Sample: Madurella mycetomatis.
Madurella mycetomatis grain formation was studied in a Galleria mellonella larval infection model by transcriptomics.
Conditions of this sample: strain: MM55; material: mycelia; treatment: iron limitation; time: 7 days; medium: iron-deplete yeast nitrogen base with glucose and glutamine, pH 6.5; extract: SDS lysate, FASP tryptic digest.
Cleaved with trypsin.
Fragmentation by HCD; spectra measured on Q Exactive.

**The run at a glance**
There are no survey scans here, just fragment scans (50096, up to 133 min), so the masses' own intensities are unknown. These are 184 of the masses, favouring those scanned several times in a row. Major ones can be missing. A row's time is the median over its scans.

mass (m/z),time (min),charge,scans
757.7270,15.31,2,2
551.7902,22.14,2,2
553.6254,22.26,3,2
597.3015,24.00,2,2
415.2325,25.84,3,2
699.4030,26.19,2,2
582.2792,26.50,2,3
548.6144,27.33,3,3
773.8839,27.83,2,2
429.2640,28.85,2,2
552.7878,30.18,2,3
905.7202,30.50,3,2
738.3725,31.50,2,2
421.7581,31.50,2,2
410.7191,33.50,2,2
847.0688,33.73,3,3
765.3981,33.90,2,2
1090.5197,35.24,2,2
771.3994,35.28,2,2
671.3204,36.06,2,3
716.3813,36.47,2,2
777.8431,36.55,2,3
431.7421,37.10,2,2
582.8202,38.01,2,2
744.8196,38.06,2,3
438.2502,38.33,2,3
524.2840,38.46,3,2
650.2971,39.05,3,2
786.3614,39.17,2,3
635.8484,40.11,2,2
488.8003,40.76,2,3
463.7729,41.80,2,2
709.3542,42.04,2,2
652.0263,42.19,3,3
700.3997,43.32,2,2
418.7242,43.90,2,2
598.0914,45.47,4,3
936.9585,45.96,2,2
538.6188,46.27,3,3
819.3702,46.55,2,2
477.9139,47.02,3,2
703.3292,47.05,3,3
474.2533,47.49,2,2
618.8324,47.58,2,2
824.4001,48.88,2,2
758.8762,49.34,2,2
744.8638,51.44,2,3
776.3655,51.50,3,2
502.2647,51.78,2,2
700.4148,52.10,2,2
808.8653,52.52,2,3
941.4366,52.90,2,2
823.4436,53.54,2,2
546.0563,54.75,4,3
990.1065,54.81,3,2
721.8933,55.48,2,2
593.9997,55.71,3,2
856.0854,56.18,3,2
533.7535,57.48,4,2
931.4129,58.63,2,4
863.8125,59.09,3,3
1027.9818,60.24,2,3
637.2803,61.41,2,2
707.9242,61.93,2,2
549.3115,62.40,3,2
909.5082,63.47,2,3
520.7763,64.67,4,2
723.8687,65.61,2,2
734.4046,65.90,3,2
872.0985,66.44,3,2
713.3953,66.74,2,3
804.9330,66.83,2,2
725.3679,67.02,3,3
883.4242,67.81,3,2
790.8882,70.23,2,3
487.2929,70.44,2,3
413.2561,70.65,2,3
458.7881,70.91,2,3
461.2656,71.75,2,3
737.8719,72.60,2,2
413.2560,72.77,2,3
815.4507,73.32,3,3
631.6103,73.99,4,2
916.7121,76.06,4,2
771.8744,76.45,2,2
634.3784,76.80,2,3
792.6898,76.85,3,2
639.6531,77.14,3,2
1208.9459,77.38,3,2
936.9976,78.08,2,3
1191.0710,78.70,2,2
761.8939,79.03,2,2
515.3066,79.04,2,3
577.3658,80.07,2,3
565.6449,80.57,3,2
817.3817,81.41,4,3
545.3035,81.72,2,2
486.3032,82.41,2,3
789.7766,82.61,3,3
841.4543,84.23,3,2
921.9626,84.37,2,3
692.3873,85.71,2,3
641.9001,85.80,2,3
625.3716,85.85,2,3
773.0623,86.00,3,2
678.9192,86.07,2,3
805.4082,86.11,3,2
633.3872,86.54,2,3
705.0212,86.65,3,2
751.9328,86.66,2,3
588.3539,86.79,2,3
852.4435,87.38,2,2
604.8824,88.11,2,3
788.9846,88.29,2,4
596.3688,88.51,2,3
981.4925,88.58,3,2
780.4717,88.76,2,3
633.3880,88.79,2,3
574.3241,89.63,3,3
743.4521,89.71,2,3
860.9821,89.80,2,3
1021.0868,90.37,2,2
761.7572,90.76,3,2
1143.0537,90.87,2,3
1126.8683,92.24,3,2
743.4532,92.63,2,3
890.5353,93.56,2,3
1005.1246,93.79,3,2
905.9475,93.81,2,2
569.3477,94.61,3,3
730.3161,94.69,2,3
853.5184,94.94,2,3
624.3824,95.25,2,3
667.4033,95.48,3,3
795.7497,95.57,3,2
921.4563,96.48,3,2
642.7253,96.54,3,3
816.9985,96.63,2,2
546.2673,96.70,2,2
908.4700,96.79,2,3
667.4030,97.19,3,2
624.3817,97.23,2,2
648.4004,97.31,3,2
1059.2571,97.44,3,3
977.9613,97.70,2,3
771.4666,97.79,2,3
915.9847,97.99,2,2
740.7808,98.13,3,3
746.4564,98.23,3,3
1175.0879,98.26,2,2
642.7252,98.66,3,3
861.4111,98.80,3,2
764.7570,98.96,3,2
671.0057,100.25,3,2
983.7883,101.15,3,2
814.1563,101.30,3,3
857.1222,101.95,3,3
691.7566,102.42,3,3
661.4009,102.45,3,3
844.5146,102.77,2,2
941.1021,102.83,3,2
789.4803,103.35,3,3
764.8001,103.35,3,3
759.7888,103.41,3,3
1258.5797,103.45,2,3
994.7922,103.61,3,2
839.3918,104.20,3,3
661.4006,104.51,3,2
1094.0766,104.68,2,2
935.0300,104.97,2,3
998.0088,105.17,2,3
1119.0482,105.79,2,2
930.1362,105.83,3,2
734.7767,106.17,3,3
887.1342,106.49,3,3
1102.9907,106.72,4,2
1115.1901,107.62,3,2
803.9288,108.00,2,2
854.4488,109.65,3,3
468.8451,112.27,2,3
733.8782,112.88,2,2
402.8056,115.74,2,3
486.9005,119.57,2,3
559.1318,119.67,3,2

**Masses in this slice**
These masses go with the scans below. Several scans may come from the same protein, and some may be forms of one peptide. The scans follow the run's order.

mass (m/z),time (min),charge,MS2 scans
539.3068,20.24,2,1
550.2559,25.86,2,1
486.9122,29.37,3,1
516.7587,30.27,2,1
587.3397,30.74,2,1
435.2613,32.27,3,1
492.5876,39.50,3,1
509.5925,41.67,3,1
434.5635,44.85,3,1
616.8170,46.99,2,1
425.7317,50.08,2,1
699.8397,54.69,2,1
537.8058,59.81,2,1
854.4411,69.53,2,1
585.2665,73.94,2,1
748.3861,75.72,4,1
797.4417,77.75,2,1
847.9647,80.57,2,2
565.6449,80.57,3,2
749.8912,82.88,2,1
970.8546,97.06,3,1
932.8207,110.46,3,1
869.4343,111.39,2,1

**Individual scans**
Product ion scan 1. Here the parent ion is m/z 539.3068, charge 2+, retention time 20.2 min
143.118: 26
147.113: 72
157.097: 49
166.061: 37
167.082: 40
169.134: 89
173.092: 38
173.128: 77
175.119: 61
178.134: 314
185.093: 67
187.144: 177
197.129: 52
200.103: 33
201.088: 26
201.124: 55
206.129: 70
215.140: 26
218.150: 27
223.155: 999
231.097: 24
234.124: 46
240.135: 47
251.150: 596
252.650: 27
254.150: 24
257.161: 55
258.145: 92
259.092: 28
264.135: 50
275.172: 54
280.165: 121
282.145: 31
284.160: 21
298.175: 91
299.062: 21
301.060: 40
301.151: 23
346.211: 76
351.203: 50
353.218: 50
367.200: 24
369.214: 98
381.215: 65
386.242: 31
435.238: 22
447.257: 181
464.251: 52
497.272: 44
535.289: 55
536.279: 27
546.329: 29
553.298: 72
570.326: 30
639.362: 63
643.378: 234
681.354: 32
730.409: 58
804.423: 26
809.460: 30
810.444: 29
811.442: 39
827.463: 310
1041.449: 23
Ions assigned:
147.113,y1 +K
275.172,y2 +Q
346.211,y3 +A
447.257,y4 +T
546.329,y5 +V
643.378,y6 +P
730.409,y7 +S
827.463,y8 +P
251.150,b2 +HL
435.238,b4 +PS
257.161,y2-H2O
258.145,y2-NH3
809.460,y8-H2O
810.444,y8-NH3
223.155,a2
157.097,int(PS-CO)
167.082,int(PS-H2O)
169.134,int(PV-CO)
173.092,int(TA)
173.128,int(VT-CO)
185.093,int(PS)
197.129,int(PV)
200.103,int(AQ)
201.124,int(VT)
264.135,int(PSP-H2O)
280.165,int(LPS-H2O)
282.145,int(PSP)
284.160,int(SPV)
298.175,int(LPS)
301.151,int(TAQ)
369.214,int(PVTA)
381.215,int(PSPV)
497.272,int(PVTAQ)
553.298,int(PSPVTA)
Proposed peptides:
#1 HLPSPVTAQK, probability 99%
From: Elongation factor 2 (MMYC01_204380, A0A175W8E2)

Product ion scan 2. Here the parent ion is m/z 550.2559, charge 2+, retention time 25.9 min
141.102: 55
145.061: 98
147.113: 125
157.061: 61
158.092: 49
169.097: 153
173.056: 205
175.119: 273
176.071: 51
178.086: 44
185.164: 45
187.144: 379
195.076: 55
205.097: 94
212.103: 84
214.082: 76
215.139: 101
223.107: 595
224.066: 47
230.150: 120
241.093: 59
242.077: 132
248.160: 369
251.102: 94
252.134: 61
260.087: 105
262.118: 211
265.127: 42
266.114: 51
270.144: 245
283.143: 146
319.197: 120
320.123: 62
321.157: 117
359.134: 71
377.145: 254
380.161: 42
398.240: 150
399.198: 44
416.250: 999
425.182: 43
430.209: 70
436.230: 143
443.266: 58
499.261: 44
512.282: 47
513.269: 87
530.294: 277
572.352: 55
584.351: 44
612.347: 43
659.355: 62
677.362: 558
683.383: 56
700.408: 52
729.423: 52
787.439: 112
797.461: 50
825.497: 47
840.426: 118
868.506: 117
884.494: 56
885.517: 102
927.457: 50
Ions assigned:
147.113,y1 +K
248.160,y2 +T
319.197,y3 +A
416.250,y4 +P
530.294,y5 +N
677.362,y6 +F
840.426,y7 +Y
927.457,y8 +S
173.056,b2 +GD
260.087,b3 +S
230.150,y2-H2O
398.240,y4-H2O
512.282,y5-H2O
513.269,y5-NH3
659.355,y6-H2O
242.077,b3-H2O
145.061,a2
141.102,int(PA-CO)
169.097,int(PA)
212.103,int(NP)
223.107,int(SY-CO)
251.102,int(SY)
252.134,int(PAT-H2O)
262.118,int(FN)
270.144,int(PAT)
425.182,int(YFN)
430.209,int(FNPA)
Proposed peptides:
#1 GDSYFNPATK, probability 99%
From: Elongation factor 2 (MMYC01_204380, A0A175W8E2)

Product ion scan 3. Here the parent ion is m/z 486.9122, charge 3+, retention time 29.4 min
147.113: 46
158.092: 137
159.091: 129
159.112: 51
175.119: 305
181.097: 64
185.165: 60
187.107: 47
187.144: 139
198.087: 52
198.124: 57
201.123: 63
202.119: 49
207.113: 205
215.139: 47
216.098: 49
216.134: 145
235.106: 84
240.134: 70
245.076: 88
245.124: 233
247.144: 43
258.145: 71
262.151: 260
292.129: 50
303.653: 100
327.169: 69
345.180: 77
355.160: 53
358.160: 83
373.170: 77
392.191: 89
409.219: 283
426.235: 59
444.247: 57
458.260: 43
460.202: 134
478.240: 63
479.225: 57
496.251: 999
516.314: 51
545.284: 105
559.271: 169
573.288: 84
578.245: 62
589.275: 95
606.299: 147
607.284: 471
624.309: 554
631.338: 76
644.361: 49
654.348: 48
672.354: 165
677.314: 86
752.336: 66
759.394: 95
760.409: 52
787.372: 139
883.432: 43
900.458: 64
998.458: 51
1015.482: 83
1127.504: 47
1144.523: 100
Ions assigned:
175.119,y1 +R
262.151,y2 +S
409.219,y3 +F
496.251,y4 +S
624.309,y5 +Q
787.372,y6 +Y
900.458,y7 +L
1015.482,y8 +D
1144.523,y9 +E
187.107,b2 +VS
444.247,b4 +KE
559.271,b5 +D
672.354,b6 +L
158.092,y1-NH3
245.124,y2-NH3
392.191,y3-NH3
478.240,y4-H2O
479.225,y4-NH3
606.299,y5-H2O
607.284,y5-NH3
303.653,y5-H2O^2
883.432,y7-NH3
998.458,y8-NH3
1127.504,y9-NH3
426.235,b4-H2O
654.348,b6-H2O
159.112,a2
644.361,a6
198.087,int(QS-H2O)
198.124,int(SK-H2O)
207.113,int(SF-CO)
216.098,int(QS)
216.134,int(SK)
235.106,int(SF)
240.134,int(KE-H2O)
245.076,int(ED)
258.145,int(KE)
292.129,int(YQ)
355.160,int(KED-H2O)
358.160,int(EDL)
373.170,int(KED)
460.202,int(SKED)
Proposed peptides:
#1 VSKEDLYQSFSR, probability 99%
From: Elongation factor 2 (MMYC01_204380, A0A175W8E2)

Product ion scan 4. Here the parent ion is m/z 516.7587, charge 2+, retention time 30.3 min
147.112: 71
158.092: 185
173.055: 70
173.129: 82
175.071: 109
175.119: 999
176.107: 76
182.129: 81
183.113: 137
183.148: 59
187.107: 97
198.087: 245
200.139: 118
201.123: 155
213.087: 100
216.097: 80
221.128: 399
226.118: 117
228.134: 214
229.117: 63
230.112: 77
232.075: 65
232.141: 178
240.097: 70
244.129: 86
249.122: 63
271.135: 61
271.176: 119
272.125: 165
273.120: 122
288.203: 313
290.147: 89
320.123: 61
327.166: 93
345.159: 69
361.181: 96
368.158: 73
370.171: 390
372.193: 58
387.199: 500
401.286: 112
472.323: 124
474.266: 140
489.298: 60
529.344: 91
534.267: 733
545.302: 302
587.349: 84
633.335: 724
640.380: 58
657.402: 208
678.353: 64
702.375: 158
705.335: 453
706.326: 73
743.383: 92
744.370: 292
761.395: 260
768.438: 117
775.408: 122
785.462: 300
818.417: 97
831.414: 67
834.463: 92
Ions assigned:
175.119,y1 +R
290.147,y2 +D
387.199,y3 +P
534.267,y4 +F
633.335,y5 +V
761.395,y6 +Q
173.055,b2 +GD
272.125,b3 +V
158.092,y1-NH3
273.120,y2-NH3
370.171,y3-NH3
744.370,y6-NH3
372.193,y6-H2O^2
244.129,a3
200.139,int(VQ-CO)
213.087,int(PD)
228.134,int(VQ)
Proposed peptides:
#1 GDVQVFPDR, probability 99%
From: Elongation factor 2 (MMYC01_204380, A0A175W8E2)

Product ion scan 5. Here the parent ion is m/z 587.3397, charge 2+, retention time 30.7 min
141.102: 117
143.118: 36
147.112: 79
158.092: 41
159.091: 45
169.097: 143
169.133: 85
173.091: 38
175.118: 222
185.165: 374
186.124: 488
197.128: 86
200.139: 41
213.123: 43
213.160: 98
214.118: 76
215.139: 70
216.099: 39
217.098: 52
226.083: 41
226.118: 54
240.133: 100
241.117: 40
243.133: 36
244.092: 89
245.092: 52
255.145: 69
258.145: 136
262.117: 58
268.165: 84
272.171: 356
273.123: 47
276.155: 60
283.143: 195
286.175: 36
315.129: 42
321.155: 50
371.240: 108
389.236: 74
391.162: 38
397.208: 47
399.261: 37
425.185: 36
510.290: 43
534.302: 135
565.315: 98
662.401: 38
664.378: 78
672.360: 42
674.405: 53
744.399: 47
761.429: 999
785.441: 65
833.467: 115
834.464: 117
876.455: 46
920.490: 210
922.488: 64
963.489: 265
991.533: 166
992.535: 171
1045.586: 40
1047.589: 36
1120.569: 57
Ions assigned:
147.112,y1 +K
276.155,y2 +E
389.236,y3 +L
674.405,y6 +ATL
1045.586,y9 +EEI
258.145,b2 +KE
672.360,b6
785.441,b7 +L
240.133,b2-H2O
241.117,b2-NH3
Proposed peptides:
#1 KEEIATLLEK, probability 90%
From: Elongation factor 2 (MMYC01_204380, A0A175W8E2)

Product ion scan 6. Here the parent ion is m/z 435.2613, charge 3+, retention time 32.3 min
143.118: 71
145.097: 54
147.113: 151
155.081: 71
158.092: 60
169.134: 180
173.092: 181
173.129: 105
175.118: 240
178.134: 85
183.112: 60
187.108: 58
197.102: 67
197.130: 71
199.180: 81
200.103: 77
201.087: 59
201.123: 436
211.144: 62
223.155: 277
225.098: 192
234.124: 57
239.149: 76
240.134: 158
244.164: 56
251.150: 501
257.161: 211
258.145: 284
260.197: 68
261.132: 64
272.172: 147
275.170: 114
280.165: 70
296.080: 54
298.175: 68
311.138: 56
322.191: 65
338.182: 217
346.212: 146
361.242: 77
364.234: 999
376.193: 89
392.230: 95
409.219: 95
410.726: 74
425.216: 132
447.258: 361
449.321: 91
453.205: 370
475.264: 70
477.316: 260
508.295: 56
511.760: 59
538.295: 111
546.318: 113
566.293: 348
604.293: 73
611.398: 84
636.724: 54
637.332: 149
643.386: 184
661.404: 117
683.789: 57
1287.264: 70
Relative to scan 1, the neutral mass is about 226.16 Da heavier. Shared peaks include scan 1's y1, y2, y3, y4, y5 and y6. Shifted by that mass: that scan's b2 to 477.316 (b4 here), b4 to 661.404 (b6 here).
Ions assigned:
147.113,y1 +K
275.170,y2 +Q
346.212,y3 +A
447.258,y4 +T
546.318,y5 +V
643.386,y6 +P
322.191,y6^2
364.234,b3 +ILH
477.316,b4 +L
661.404,b6 +PS
257.161,y2-H2O
258.145,y2-NH3
199.180,a2
449.321,a4
280.165,int(LPS-H2O)
298.175,int(LPS)
Proposed peptides:
#1 ILHLPSPVTAQK, probability 90%
#2 IHLLPSPVTAQK, probability 5%
These differ by one swap of neighbours.
From: Elongation factor 2 (MMYC01_204380, A0A175W8E2)

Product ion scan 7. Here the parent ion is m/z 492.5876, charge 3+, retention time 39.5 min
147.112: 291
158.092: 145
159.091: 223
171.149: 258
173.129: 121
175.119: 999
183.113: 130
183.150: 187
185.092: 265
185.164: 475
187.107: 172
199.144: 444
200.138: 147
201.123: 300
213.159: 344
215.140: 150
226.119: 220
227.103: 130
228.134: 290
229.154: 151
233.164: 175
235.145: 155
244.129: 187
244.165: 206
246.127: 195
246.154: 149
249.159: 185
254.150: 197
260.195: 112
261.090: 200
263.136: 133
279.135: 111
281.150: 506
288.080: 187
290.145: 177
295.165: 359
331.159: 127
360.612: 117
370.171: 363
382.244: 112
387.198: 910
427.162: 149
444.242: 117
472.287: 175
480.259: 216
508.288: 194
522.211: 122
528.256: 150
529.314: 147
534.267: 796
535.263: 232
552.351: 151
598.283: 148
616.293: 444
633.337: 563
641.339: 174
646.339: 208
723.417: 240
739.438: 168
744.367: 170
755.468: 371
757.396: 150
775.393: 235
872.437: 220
Against scan 4, this peptide measures about 443.24 Da heavier. Recurring here: that scan's y1, y2, y3, y4 and y5. Shifted by that mass: that scan's b2 to 616.293 (b6 here).
Ions assigned:
175.119,y1 +R
290.145,y2 +D
387.198,y3 +P
534.267,y4 +F
633.337,y5 +V
244.129,b2 +DK
331.159,b3 +S
444.242,b4 +L
616.293,b6 +GD
158.092,y1-NH3
370.171,y3-NH3
744.367,y6-NH3
226.119,b2-H2O
227.103,b2-NH3
598.283,b6-H2O
Proposed peptides:
#1 DKSLGDVQVFPDR, probability 99%
From: Elongation factor 2 (MMYC01_204380, A0A175W8E2)

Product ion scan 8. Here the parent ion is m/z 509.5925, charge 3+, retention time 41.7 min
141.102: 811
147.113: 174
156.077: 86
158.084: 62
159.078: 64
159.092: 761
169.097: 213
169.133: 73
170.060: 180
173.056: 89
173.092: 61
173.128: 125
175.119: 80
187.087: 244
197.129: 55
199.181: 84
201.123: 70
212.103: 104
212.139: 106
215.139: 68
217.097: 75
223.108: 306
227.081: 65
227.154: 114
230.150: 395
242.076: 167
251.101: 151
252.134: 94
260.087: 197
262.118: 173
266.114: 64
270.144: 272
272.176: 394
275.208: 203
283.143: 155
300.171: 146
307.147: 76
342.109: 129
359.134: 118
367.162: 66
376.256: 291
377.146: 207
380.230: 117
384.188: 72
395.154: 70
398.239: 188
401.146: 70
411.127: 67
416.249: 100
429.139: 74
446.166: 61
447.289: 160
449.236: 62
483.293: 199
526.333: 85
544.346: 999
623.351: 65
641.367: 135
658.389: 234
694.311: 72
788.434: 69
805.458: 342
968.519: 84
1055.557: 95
Ions assigned:
147.113,y1 +K
275.208,y2 +K
376.256,y3 +T
447.289,y4 +A
544.346,y5 +P
658.389,y6 +N
805.458,y7 +F
968.519,y8 +Y
1055.557,y9 +S
300.171,b2 +LW
526.333,y5-H2O
641.367,y6-NH3
788.434,y7-NH3
272.176,a2
242.076,int(GDS-H2O)
252.134,int(PAT-H2O)
260.087,int(GDS)
270.144,int(PAT)
283.143,int(NPA)
359.134,int(WGD)
384.188,int(NPAT)
398.239,int(PATK)
446.166,int(WGDS)
159.092,immonium W
Proposed peptides:
#1 LWGDSYFNPATKK, probability 99%
From: Elongation factor 2 (MMYC01_204380, A0A175W8E2)

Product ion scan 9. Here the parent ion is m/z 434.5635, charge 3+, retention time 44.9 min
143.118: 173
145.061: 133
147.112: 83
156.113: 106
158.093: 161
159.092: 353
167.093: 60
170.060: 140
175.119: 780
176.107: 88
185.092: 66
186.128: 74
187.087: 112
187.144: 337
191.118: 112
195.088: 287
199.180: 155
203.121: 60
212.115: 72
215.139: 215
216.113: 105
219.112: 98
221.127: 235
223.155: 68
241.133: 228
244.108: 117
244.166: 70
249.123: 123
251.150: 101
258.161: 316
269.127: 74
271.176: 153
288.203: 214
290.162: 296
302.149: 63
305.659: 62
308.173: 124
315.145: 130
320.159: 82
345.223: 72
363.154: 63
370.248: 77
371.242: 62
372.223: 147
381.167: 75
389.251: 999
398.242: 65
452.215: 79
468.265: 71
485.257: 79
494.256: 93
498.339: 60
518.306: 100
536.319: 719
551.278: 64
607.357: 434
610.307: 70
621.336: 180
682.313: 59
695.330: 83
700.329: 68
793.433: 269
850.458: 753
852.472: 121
Ions assigned:
175.119,y1 +R
288.203,y2 +I
389.251,y3 +T
536.319,y4 +F
607.357,y5 +A
793.433,y6 +W
850.458,y7 +G
494.256,y8^2 +H
145.061,b2 +GS
695.330,b7
158.093,y1-NH3
271.176,y2-NH3
371.242,y3-H2O
372.223,y3-NH3
518.306,y4-H2O
485.257,y8-H2O^2
167.093,int(HG-CO)
187.144,int(TI-CO)
191.118,int(AF-CO)
195.088,int(HG)
215.139,int(TI)
216.113,int(GW-CO)
219.112,int(AF)
221.127,int(FT-CO)
223.155,int(LH-CO)
244.108,int(GW)
249.123,int(FT)
251.150,int(LH)
302.149,int(AFT-H2O)
308.173,int(GLH)
315.145,int(GWA)
320.159,int(AFT)
381.167,int(HGW)
159.092,immonium W
Proposed peptides:
#1 GSGLHGWAFTIR, probability 99%
From: Elongation factor 2 (MMYC01_204380, A0A175W8E2)

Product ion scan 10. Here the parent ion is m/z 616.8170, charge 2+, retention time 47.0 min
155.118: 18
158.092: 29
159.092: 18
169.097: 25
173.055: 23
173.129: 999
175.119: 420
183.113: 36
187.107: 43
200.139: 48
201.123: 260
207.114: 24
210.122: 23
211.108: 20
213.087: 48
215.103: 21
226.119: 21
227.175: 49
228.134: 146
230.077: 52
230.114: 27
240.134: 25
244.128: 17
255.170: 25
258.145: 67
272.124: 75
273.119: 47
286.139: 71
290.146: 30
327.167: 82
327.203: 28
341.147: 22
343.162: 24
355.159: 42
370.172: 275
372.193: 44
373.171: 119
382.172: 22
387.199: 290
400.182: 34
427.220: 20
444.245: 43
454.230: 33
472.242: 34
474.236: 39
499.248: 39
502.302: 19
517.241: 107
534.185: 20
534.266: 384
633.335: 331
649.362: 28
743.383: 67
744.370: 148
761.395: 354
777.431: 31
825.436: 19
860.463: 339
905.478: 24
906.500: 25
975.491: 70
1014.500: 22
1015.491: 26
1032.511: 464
Against scan 4, this peptide measures about 200.12 Da heavier. The peaks in common include that scan's y1, y2, y3, y4, y5 and y6. Moved by the same mass: scan 4's b2 to 373.171 (b4 here), b3 to 472.242 (b5 here).
Ions assigned:
175.119,y1 +R
290.146,y2 +D
387.199,y3 +P
534.266,y4 +F
633.335,y5 +V
761.395,y6 +Q
860.463,y7 +V
975.491,y8 +D
1032.511,y9 +G
201.123,b2 +SL
258.145,b3 +G
373.171,b4 +D
472.242,b5 +V
158.092,y1-NH3
273.119,y2-NH3
370.172,y3-NH3
517.241,y4-NH3
743.383,y6-H2O
744.370,y6-NH3
372.193,y6-H2O^2
1014.500,y9-H2O
1015.491,y9-NH3
183.113,b2-H2O
240.134,b3-H2O
355.159,b4-H2O
454.230,b5-H2O
173.129,a2
444.245,a5
173.055,int(GD)
187.107,int(DV-CO)
200.139,int(VQ-CO)
213.087,int(PD)
215.103,int(DV)
228.134,int(VQ)
272.124,int(GDV)
286.139,int(LGD)
327.203,int(VQV)
343.162,int(DVQ)
400.182,int(GDVQ)
Proposed peptides:
#1 SLGDVQVFPDR, probability 99%
From: Elongation factor 2 (MMYC01_204380, A0A175W8E2)

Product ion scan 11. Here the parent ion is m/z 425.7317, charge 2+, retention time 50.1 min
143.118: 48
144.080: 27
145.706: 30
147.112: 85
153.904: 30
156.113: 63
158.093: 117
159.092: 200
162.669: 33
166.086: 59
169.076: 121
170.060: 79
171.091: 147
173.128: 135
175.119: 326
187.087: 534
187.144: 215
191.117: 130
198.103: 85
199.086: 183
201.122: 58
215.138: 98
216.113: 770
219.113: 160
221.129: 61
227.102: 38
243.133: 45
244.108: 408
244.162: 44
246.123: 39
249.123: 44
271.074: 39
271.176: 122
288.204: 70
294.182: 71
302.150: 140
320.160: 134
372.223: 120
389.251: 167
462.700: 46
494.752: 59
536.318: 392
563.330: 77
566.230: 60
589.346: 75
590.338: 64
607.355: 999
Relative to scan 9, the neutral mass is about 451.22 Da lighter. Shared peaks include scan 9's y1, y2, y3, y4 and y5. Shifted by that mass: that scan's b7 to 244.108 (b2 here).
Ions assigned:
175.119,y1 +R
288.204,y2 +I
389.251,y3 +T
536.318,y4 +F
607.355,y5 +A
244.108,b2 +GW
158.093,y1-NH3
271.176,y2-NH3
372.223,y3-NH3
589.346,y5-H2O
216.113,a2
187.144,int(TI-CO)
191.117,int(AF-CO)
215.138,int(TI)
219.113,int(AF)
221.129,int(FT-CO)
249.123,int(FT)
302.150,int(AFT-H2O)
320.160,int(AFT)
159.092,immonium W
Proposed peptides:
#1 GWAFTIR, probability 99%
From: Elongation factor 2 (MMYC01_204380, A0A175W8E2)

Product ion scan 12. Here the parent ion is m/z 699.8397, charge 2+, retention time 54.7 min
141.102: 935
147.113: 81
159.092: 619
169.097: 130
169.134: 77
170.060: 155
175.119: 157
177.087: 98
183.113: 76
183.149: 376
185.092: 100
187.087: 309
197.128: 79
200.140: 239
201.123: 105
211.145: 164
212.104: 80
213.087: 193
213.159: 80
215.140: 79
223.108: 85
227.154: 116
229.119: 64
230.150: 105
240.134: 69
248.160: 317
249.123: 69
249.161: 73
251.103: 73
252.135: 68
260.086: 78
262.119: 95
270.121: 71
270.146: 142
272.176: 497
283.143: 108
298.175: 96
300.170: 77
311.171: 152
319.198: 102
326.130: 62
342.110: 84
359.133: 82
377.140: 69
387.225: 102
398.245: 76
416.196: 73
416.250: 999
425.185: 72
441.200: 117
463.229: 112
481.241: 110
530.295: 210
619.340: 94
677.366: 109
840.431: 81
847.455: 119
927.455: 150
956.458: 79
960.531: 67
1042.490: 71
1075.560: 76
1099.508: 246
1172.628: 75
Compared with scan 8, the neutral mass is about 128.09 Da lighter. The peaks in common include scan 8's b2 and y1. Shifted by that mass: that scan's y3 to 248.160 (y2 here), y4 to 319.198 (y3 here), y5 to 416.250 (y4 here), y6 to 530.295 (y5 here), y7 to 677.366 (y6 here).
Ions assigned:
147.113,y1 +K
248.160,y2 +T
319.198,y3 +A
416.250,y4 +P
530.295,y5 +N
677.366,y6 +F
840.431,y7 +Y
927.455,y8 +S
1042.490,y9 +D
1099.508,y10 +G
300.170,b2 +LW
230.150,y2-H2O
398.245,y4-H2O
272.176,a2
252.135,int(PAT-H2O)
260.086,int(GDS)
270.146,int(PAT)
283.143,int(NPA)
359.133,int(WGD)
425.185,int(YFN)
159.092,immonium W
Proposed peptides:
#1 LWGDSYFNPATK, probability 95%
From: Elongation factor 2 (MMYC01_204380, A0A175W8E2)

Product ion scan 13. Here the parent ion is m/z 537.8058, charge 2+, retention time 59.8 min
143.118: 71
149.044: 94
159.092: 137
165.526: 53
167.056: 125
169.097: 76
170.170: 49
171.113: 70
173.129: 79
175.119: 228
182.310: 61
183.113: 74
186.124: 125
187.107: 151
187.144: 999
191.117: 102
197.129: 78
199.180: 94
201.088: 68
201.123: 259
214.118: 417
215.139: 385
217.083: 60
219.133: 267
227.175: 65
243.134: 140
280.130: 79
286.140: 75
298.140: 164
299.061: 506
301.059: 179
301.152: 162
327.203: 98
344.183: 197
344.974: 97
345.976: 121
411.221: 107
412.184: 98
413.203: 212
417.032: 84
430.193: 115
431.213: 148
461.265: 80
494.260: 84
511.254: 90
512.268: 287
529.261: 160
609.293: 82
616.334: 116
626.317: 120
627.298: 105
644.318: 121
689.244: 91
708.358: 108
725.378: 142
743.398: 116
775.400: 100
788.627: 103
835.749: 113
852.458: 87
Ions assigned:
219.133,y2 +IS
215.139,b2 +TI
344.183,b3 +E
431.213,b4 +S
644.318,b6 +VN
743.398,b7 +V
201.123,y2-H2O
197.129,b2-H2O
413.203,b4-H2O
512.268,b5-H2O
626.317,b6-H2O
627.298,b6-NH3
725.378,b7-H2O
187.144,a2
616.334,a6
301.152,int(SVN)
327.203,int(NVI)
430.193,int(ESVN)
Proposed peptides:
#1 TIESVNVIIS, probability 99%
From: Elongation factor 2 (MMYC01_204380, A0A175W8E2)

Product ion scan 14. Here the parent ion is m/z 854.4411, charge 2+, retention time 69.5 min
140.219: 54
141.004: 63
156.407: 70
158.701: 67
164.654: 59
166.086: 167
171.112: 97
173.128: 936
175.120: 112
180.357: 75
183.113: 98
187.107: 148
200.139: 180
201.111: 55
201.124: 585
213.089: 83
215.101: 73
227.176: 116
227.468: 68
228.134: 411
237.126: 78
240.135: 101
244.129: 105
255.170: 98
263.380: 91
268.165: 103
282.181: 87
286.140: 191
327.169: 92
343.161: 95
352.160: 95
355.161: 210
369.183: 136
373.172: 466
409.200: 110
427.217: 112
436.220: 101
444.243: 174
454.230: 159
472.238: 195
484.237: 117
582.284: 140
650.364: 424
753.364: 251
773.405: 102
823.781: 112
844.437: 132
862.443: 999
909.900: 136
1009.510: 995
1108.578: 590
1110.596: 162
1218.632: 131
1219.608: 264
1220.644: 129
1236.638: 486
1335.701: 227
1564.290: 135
Compared with scan 10, the neutral mass is about 475.25 Da heavier. The peaks in common include that scan's b2, b4 and b5. Shifted by that mass: that scan's y1 to 650.364 (y6 here), y3 to 862.443 (y8 here), y4 to 1009.510 (y9 here), y5 to 1108.578 (y10 here), y6 to 1236.638 (y11 here).
Ions assigned:
166.086,y1 +F
237.126,y2 +A
650.364,y6
862.443,y8 +PD
1009.510,y9 +F
1108.578,y10 +V
1236.638,y11 +Q
1335.701,y12 +V
201.124,b2 +SL
373.172,b4 +GD
472.238,b5 +V
844.437,y8-H2O
1218.632,y11-H2O
1219.608,y11-NH3
183.113,b2-H2O
240.135,b3-H2O
355.161,b4-H2O
454.230,b5-H2O
582.284,b6-H2O
173.128,a2
444.243,a5
171.112,int(LG)
187.107,int(DV-CO)
200.139,int(VQ-CO)
213.089,int(PD)
215.101,int(DV)
228.134,int(VQ)
286.140,int(LGD)
343.161,int(DVQ)
Proposed peptides:
#1 SLGDVQVFPDRGTVAF, probability 99%
From: Elongation factor 2 (MMYC01_204380, A0A175W8E2)

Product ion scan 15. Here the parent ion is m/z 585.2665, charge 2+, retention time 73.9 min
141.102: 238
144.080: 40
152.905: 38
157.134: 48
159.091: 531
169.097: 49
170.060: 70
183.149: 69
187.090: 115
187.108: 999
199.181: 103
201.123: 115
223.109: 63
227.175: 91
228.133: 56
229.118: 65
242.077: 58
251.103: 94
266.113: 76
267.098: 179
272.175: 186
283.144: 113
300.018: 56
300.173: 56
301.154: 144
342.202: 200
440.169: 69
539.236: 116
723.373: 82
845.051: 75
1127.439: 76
Compared with scan 12, the neutral mass is about 229.15 Da lighter. Recurring here: that scan's b2. Shifted by that mass: scan 12's y4 to 187.108 (y2 here), y5 to 301.154 (y3 here).
Ions assigned:
187.108,y2 +PA
301.154,y3 +N
300.173,b2 +LW
169.097,y2-H2O
272.175,a2
223.109,int(SY-CO)
251.103,int(SY)
159.091,immonium W
Proposed peptides:
#1 LWGDSYFNPA, probability 60%
From: Elongation factor 2 (MMYC01_204380, A0A175W8E2), if the peptide is right

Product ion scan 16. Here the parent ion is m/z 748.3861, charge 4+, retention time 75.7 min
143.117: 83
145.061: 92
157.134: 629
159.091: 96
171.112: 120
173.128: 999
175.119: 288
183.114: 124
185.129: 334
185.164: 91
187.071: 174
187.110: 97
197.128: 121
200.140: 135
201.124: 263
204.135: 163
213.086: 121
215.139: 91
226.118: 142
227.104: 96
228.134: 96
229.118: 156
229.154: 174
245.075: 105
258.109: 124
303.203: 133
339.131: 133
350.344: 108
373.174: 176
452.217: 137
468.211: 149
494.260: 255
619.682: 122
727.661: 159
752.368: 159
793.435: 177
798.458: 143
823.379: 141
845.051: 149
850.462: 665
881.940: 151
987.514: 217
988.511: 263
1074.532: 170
Against scan 9, the neutral mass is about 1688.85 Da heavier. Shared peaks include scan 9's y1, y6, y7 and y8^2.
Ions assigned:
175.119,y1 +R
793.435,y6
850.462,y7 +G
987.514,y8 +H
494.260,y8^2
201.124,b2 +SL
373.174,b4 +GD
183.114,b2-H2O
173.128,a2
159.091,immonium W
988.511,y8 M+1
Proposed peptides:
#1 SLGDVQVFPDRGTVAFGSGLHGWAFTIR, probability 60%
From: Elongation factor 2 (MMYC01_204380, A0A175W8E2), if the peptide is right

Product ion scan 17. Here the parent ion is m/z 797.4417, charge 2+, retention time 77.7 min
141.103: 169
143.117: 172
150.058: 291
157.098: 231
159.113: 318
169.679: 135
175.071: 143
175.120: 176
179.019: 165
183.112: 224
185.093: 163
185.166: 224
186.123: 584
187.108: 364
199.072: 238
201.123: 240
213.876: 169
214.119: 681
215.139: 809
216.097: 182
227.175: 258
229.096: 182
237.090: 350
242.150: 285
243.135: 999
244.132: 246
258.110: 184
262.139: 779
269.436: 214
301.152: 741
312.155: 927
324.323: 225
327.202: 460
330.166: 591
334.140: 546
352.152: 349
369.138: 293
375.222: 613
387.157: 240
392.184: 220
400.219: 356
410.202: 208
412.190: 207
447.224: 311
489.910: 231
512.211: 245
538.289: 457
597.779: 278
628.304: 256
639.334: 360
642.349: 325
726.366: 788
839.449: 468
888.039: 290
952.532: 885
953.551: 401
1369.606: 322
Ions assigned:
262.139,y2 +DK
375.222,y3 +L
538.289,y4 +Y
639.334,y5 +T
726.366,y6 +S
839.449,y7 +I
952.532,y8 +I
243.135,b2 +IE
330.166,b3 +S
642.349,b6 +VNV
244.132,y2-H2O
312.155,b3-H2O
215.139,a2
301.152,int(SVN)
327.202,int(NVI)
334.140,int(STY-H2O)
352.152,int(STY)
392.184,int(YLD)
400.219,int(SVNV)
Proposed peptides:
#1 IESVNVIISTYLDK, probability 99%
From: Elongation factor 2 (MMYC01_204380, A0A175W8E2)

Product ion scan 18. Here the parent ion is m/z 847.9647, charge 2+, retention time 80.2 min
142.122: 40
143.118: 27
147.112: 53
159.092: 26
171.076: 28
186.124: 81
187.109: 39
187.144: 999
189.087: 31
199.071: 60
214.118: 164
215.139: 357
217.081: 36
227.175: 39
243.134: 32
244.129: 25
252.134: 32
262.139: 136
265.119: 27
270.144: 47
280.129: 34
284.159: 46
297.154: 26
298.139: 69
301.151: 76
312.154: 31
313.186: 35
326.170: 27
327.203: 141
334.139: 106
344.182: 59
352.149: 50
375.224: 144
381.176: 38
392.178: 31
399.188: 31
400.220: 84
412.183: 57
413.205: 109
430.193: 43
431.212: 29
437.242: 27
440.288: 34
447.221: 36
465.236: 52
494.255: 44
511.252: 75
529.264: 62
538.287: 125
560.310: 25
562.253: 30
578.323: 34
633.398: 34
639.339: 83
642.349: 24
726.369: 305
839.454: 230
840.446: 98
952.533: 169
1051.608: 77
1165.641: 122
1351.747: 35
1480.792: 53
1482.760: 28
Against scan 17, this peptide measures about 101.05 Da heavier. The peaks in common include scan 17's y2, y3, y4, y5, y6, y7 and y8. Shifted by that mass: that scan's b2 to 344.182 (b3 here), b3 to 431.212 (b4 here).
Ions assigned:
147.112,y1 +K
262.139,y2 +D
375.224,y3 +L
538.287,y4 +Y
639.339,y5 +T
726.369,y6 +S
839.454,y7 +I
952.533,y8 +I
1051.608,y9 +V
1165.641,y10 +N
1351.747,y12 +SV
1480.792,y13 +E
215.139,b2 +TI
344.182,b3 +E
431.212,b4 +S
244.129,y2-H2O
326.170,b3-H2O
413.205,b4-H2O
187.144,a2
171.076,int(ST-H2O)
186.124,int(VN-CO)
187.109,int(SV)
189.087,int(ST)
199.071,int(ES-H2O)
214.118,int(VN)
217.081,int(ES)
227.175,int(II)
243.134,int(IE)
265.119,int(TY)
301.151,int(SVN)
313.186,int(VNV)
327.203,int(NVI)
334.139,int(STY-H2O)
352.149,int(STY)
400.220,int(SVNV)
430.193,int(ESVN)
440.288,int(NVII)
465.236,int(ISTY)
Proposed peptides:
#1 TIESVNVIISTYLDK, probability 99%
From: Elongation factor 2 (MMYC01_204380, A0A175W8E2)

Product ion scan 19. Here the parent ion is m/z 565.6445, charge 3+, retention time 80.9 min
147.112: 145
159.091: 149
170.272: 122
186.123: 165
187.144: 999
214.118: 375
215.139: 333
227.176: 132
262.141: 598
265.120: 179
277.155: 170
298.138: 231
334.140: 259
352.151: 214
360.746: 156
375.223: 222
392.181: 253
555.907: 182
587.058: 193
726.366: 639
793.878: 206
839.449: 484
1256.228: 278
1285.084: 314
Same neutral mass as scan 18, at another charge. Recurring here: scan 18's b2, y1, y2, y3, y6 and y7.
Ions assigned:
147.112,y1 +K
262.141,y2 +D
375.223,y3 +L
726.366,y6 +STY
839.449,y7 +I
215.139,b2 +TI
187.144,a2
186.123,int(VN-CO)
214.118,int(VN)
227.176,int(II)
265.120,int(TY)
277.155,int(YL)
334.140,int(STY-H2O)
352.151,int(STY)
392.181,int(YLD)
Proposed peptides:
#1 TIESVNVIISTYLDK, probability 90%
From: Elongation factor 2 (MMYC01_204380, A0A175W8E2)

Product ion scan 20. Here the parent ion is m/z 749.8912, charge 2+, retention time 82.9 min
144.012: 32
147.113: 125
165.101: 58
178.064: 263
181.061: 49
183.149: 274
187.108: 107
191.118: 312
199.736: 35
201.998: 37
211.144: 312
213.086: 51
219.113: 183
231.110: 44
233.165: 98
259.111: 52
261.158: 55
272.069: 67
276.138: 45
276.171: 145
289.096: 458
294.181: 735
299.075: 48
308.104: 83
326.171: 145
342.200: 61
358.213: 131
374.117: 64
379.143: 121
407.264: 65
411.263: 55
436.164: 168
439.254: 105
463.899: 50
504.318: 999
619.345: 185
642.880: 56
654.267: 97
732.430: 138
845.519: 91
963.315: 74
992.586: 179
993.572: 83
Ions assigned:
147.113,y1 +K
294.181,y2 +F
407.264,y3 +I
504.318,y4 +P
619.345,y5 +D
732.430,y6 +L
845.519,y7 +I
992.586,y8 +F
219.113,b2 +AF
379.143,b3 +C[Carbamidomethyl]
654.267,b5 +QF
276.171,y2-H2O
191.118,a2
183.149,int(PI-CO)
211.144,int(PI)
213.086,int(DP)
233.165,int(FI-CO)
261.158,int(FI)
289.096,int(C[Carbamidomethyl]Q)
308.104,int(FC[Carbamidomethyl])
326.171,int(LDP)
342.200,int(ILD)
358.213,int(PIF)
436.164,int(FC[Carbamidomethyl]Q)
439.254,int(ILDP)
Proposed peptides:
#1 AFC[Carbamidomethyl]QFILDPIFK, probability 99%
From: Elongation factor 2 (MMYC01_204380, A0A175W8E2)

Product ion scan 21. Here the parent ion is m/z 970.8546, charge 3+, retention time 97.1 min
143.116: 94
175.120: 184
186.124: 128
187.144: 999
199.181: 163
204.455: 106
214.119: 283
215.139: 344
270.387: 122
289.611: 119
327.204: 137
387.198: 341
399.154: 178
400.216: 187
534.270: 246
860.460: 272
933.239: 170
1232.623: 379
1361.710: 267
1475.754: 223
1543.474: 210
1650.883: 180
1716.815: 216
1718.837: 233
Ions assigned:
175.120,y1 +R
387.198,y3 +PD
534.270,y4 +F
860.460,y7 +VQV
1232.623,y11
1475.754,y13 +DK
215.139,b2 +TI
187.144,a2
186.124,int(VN-CO)
214.119,int(VN)
327.204,int(NVI)
Proposed peptides:
#1 TIESVNVIISTYLDKSLGDVQVFPDR at M+2, probability 90%
From: Elongation factor 2 (MMYC01_204380, A0A175W8E2)

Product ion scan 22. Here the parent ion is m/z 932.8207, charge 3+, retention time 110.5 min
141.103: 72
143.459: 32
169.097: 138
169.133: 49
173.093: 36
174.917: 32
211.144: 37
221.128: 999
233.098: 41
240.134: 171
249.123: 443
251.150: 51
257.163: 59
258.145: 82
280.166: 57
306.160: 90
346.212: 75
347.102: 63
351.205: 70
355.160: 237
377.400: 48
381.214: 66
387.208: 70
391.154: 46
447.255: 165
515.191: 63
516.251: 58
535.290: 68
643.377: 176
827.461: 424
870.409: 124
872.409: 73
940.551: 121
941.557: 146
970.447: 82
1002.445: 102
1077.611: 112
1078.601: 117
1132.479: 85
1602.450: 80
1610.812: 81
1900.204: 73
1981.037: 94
Against scan 6, the neutral mass is about 1492.68 Da heavier. Shared peaks include scan 6's y3, y4 and y6.
Ions assigned:
346.212,y3 +AQK
447.255,y4 +T
643.377,y6 +PV
827.461,y8 +PS
940.551,y9 +L
1077.611,y10 +H
249.123,b2 +TF
257.163,y2-H2O
258.145,y2-NH3
221.128,a2
141.103,int(PA-CO)
169.097,int(PA)
173.093,int(TA)
211.144,int(LP)
240.134,int(PAA)
251.150,int(LH)
347.102,int(ADC[Carbamidomethyl])
355.160,int(PAAD)
381.214,int(PSPV)
387.208,int(C[Carbamidomethyl]LL)
515.191,int(PAADC[Carbamidomethyl])
516.251,int(C[Carbamidomethyl]LLE)
Proposed peptides:
#1 TFLPAADC[Carbamidomethyl]LLEMMILHLPSPVTAQK, probability 90%
From: Elongation factor 2 (MMYC01_204380, A0A175W8E2)

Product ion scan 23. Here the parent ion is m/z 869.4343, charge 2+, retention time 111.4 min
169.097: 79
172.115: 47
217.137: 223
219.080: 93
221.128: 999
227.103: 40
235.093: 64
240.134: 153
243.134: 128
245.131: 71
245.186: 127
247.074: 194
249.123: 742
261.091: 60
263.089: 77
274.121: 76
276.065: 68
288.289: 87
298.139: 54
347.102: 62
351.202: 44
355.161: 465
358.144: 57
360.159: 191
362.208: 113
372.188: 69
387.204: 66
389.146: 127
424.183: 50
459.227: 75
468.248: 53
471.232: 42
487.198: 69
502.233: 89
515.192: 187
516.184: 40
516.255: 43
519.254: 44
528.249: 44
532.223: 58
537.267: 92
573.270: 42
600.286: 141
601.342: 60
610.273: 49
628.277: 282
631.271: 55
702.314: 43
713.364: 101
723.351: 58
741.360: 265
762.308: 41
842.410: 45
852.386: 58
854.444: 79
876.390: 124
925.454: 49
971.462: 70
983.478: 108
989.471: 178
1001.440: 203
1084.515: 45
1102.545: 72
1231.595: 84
Ions assigned:
245.186,y2 +IL
249.123,b2 +TF
362.208,b3 +L
601.342,b6 +PAA
876.390,b8 +DC[Carbamidomethyl]
989.471,b9 +L
1102.545,b10 +L
1231.595,b11 +E
971.462,b9-H2O
221.128,a2
240.134,int(PAA)
347.102,int(ADC[Carbamidomethyl])
355.161,int(PAAD)
387.204,int(C[Carbamidomethyl]LL)
389.146,int(DC[Carbamidomethyl]L)
502.233,int(DC[Carbamidomethyl]LL)
515.192,int(PAADC[Carbamidomethyl])
628.277,int(PAADC[Carbamidomethyl]L)
Proposed peptides:
#1 TFLPAADC[Carbamidomethyl]LLEMMIL, probability 99%
From: Elongation factor 2 (MMYC01_204380, A0A175W8E2)

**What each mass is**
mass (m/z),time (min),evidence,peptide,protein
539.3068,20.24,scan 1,HLPSPVTAQK,Elongation factor 2 (A0A175W8E2)
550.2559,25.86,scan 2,GDSYFNPATK,Elongation factor 2 (A0A175W8E2)
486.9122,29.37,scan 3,VSKEDLYQSFSR,Elongation factor 2 (A0A175W8E2)
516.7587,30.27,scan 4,GDVQVFPDR,Elongation factor 2 (A0A175W8E2)
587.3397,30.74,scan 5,KEEIATLLEK,Elongation factor 2 (A0A175W8E2)
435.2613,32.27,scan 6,ILHLPSPVTAQK,Elongation factor 2 (A0A175W8E2)
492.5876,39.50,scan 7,DKSLGDVQVFPDR,Elongation factor 2 (A0A175W8E2)
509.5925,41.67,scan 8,LWGDSYFNPATKK,Elongation factor 2 (A0A175W8E2)
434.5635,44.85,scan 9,GSGLHGWAFTIR,Elongation factor 2 (A0A175W8E2)
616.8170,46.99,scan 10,SLGDVQVFPDR,Elongation factor 2 (A0A175W8E2)
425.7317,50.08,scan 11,GWAFTIR,Elongation factor 2 (A0A175W8E2)
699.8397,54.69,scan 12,LWGDSYFNPATK,Elongation factor 2 (A0A175W8E2)
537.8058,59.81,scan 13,TIESVNVIIS,Elongation factor 2 (A0A175W8E2)
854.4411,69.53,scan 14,SLGDVQVFPDRGTVAF,Elongation factor 2 (A0A175W8E2)
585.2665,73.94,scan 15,LWGDSYFNPA (uncertain),"Elongation factor 2 (A0A175W8E2), if the peptide is right"
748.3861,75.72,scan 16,SLGDVQVFPDRGTVAFGSGLHGWAFTIR (uncertain),"Elongation factor 2 (A0A175W8E2), if the peptide is right"
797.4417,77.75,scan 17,IESVNVIISTYLDK,Elongation factor 2 (A0A175W8E2)
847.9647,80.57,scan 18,TIESVNVIISTYLDK,Elongation factor 2 (A0A175W8E2)
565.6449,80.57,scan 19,TIESVNVIISTYLDK,Elongation factor 2 (A0A175W8E2)
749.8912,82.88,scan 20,AFC[Carbamidomethyl]QFILDPIFK,Elongation factor 2 (A0A175W8E2)
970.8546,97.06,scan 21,TIESVNVIISTYLDKSLGDVQVFPDR at M+2,Elongation factor 2 (A0A175W8E2)
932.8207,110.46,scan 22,TFLPAADC[Carbamidomethyl]LLEMMILHLPSPVTAQK,Elongation factor 2 (A0A175W8E2)
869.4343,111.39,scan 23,TFLPAADC[Carbamidomethyl]LLEMMIL,Elongation factor 2 (A0A175W8E2)

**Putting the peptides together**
- Scans 1, 2, 3, 4, 5, 6, 7, 8, 9, 10, 11, 12, 13, 14, 17, 18, 19, 20, 21, 22 and 23: 20 peptides of Elongation factor 2 (MMYC01_204380, A0A175W8E2). These scans cover residues 171-225, 246-258, 273-284, 294-303 and 327-351 of its 846 residues. Scans 15 and 16 may belong here too.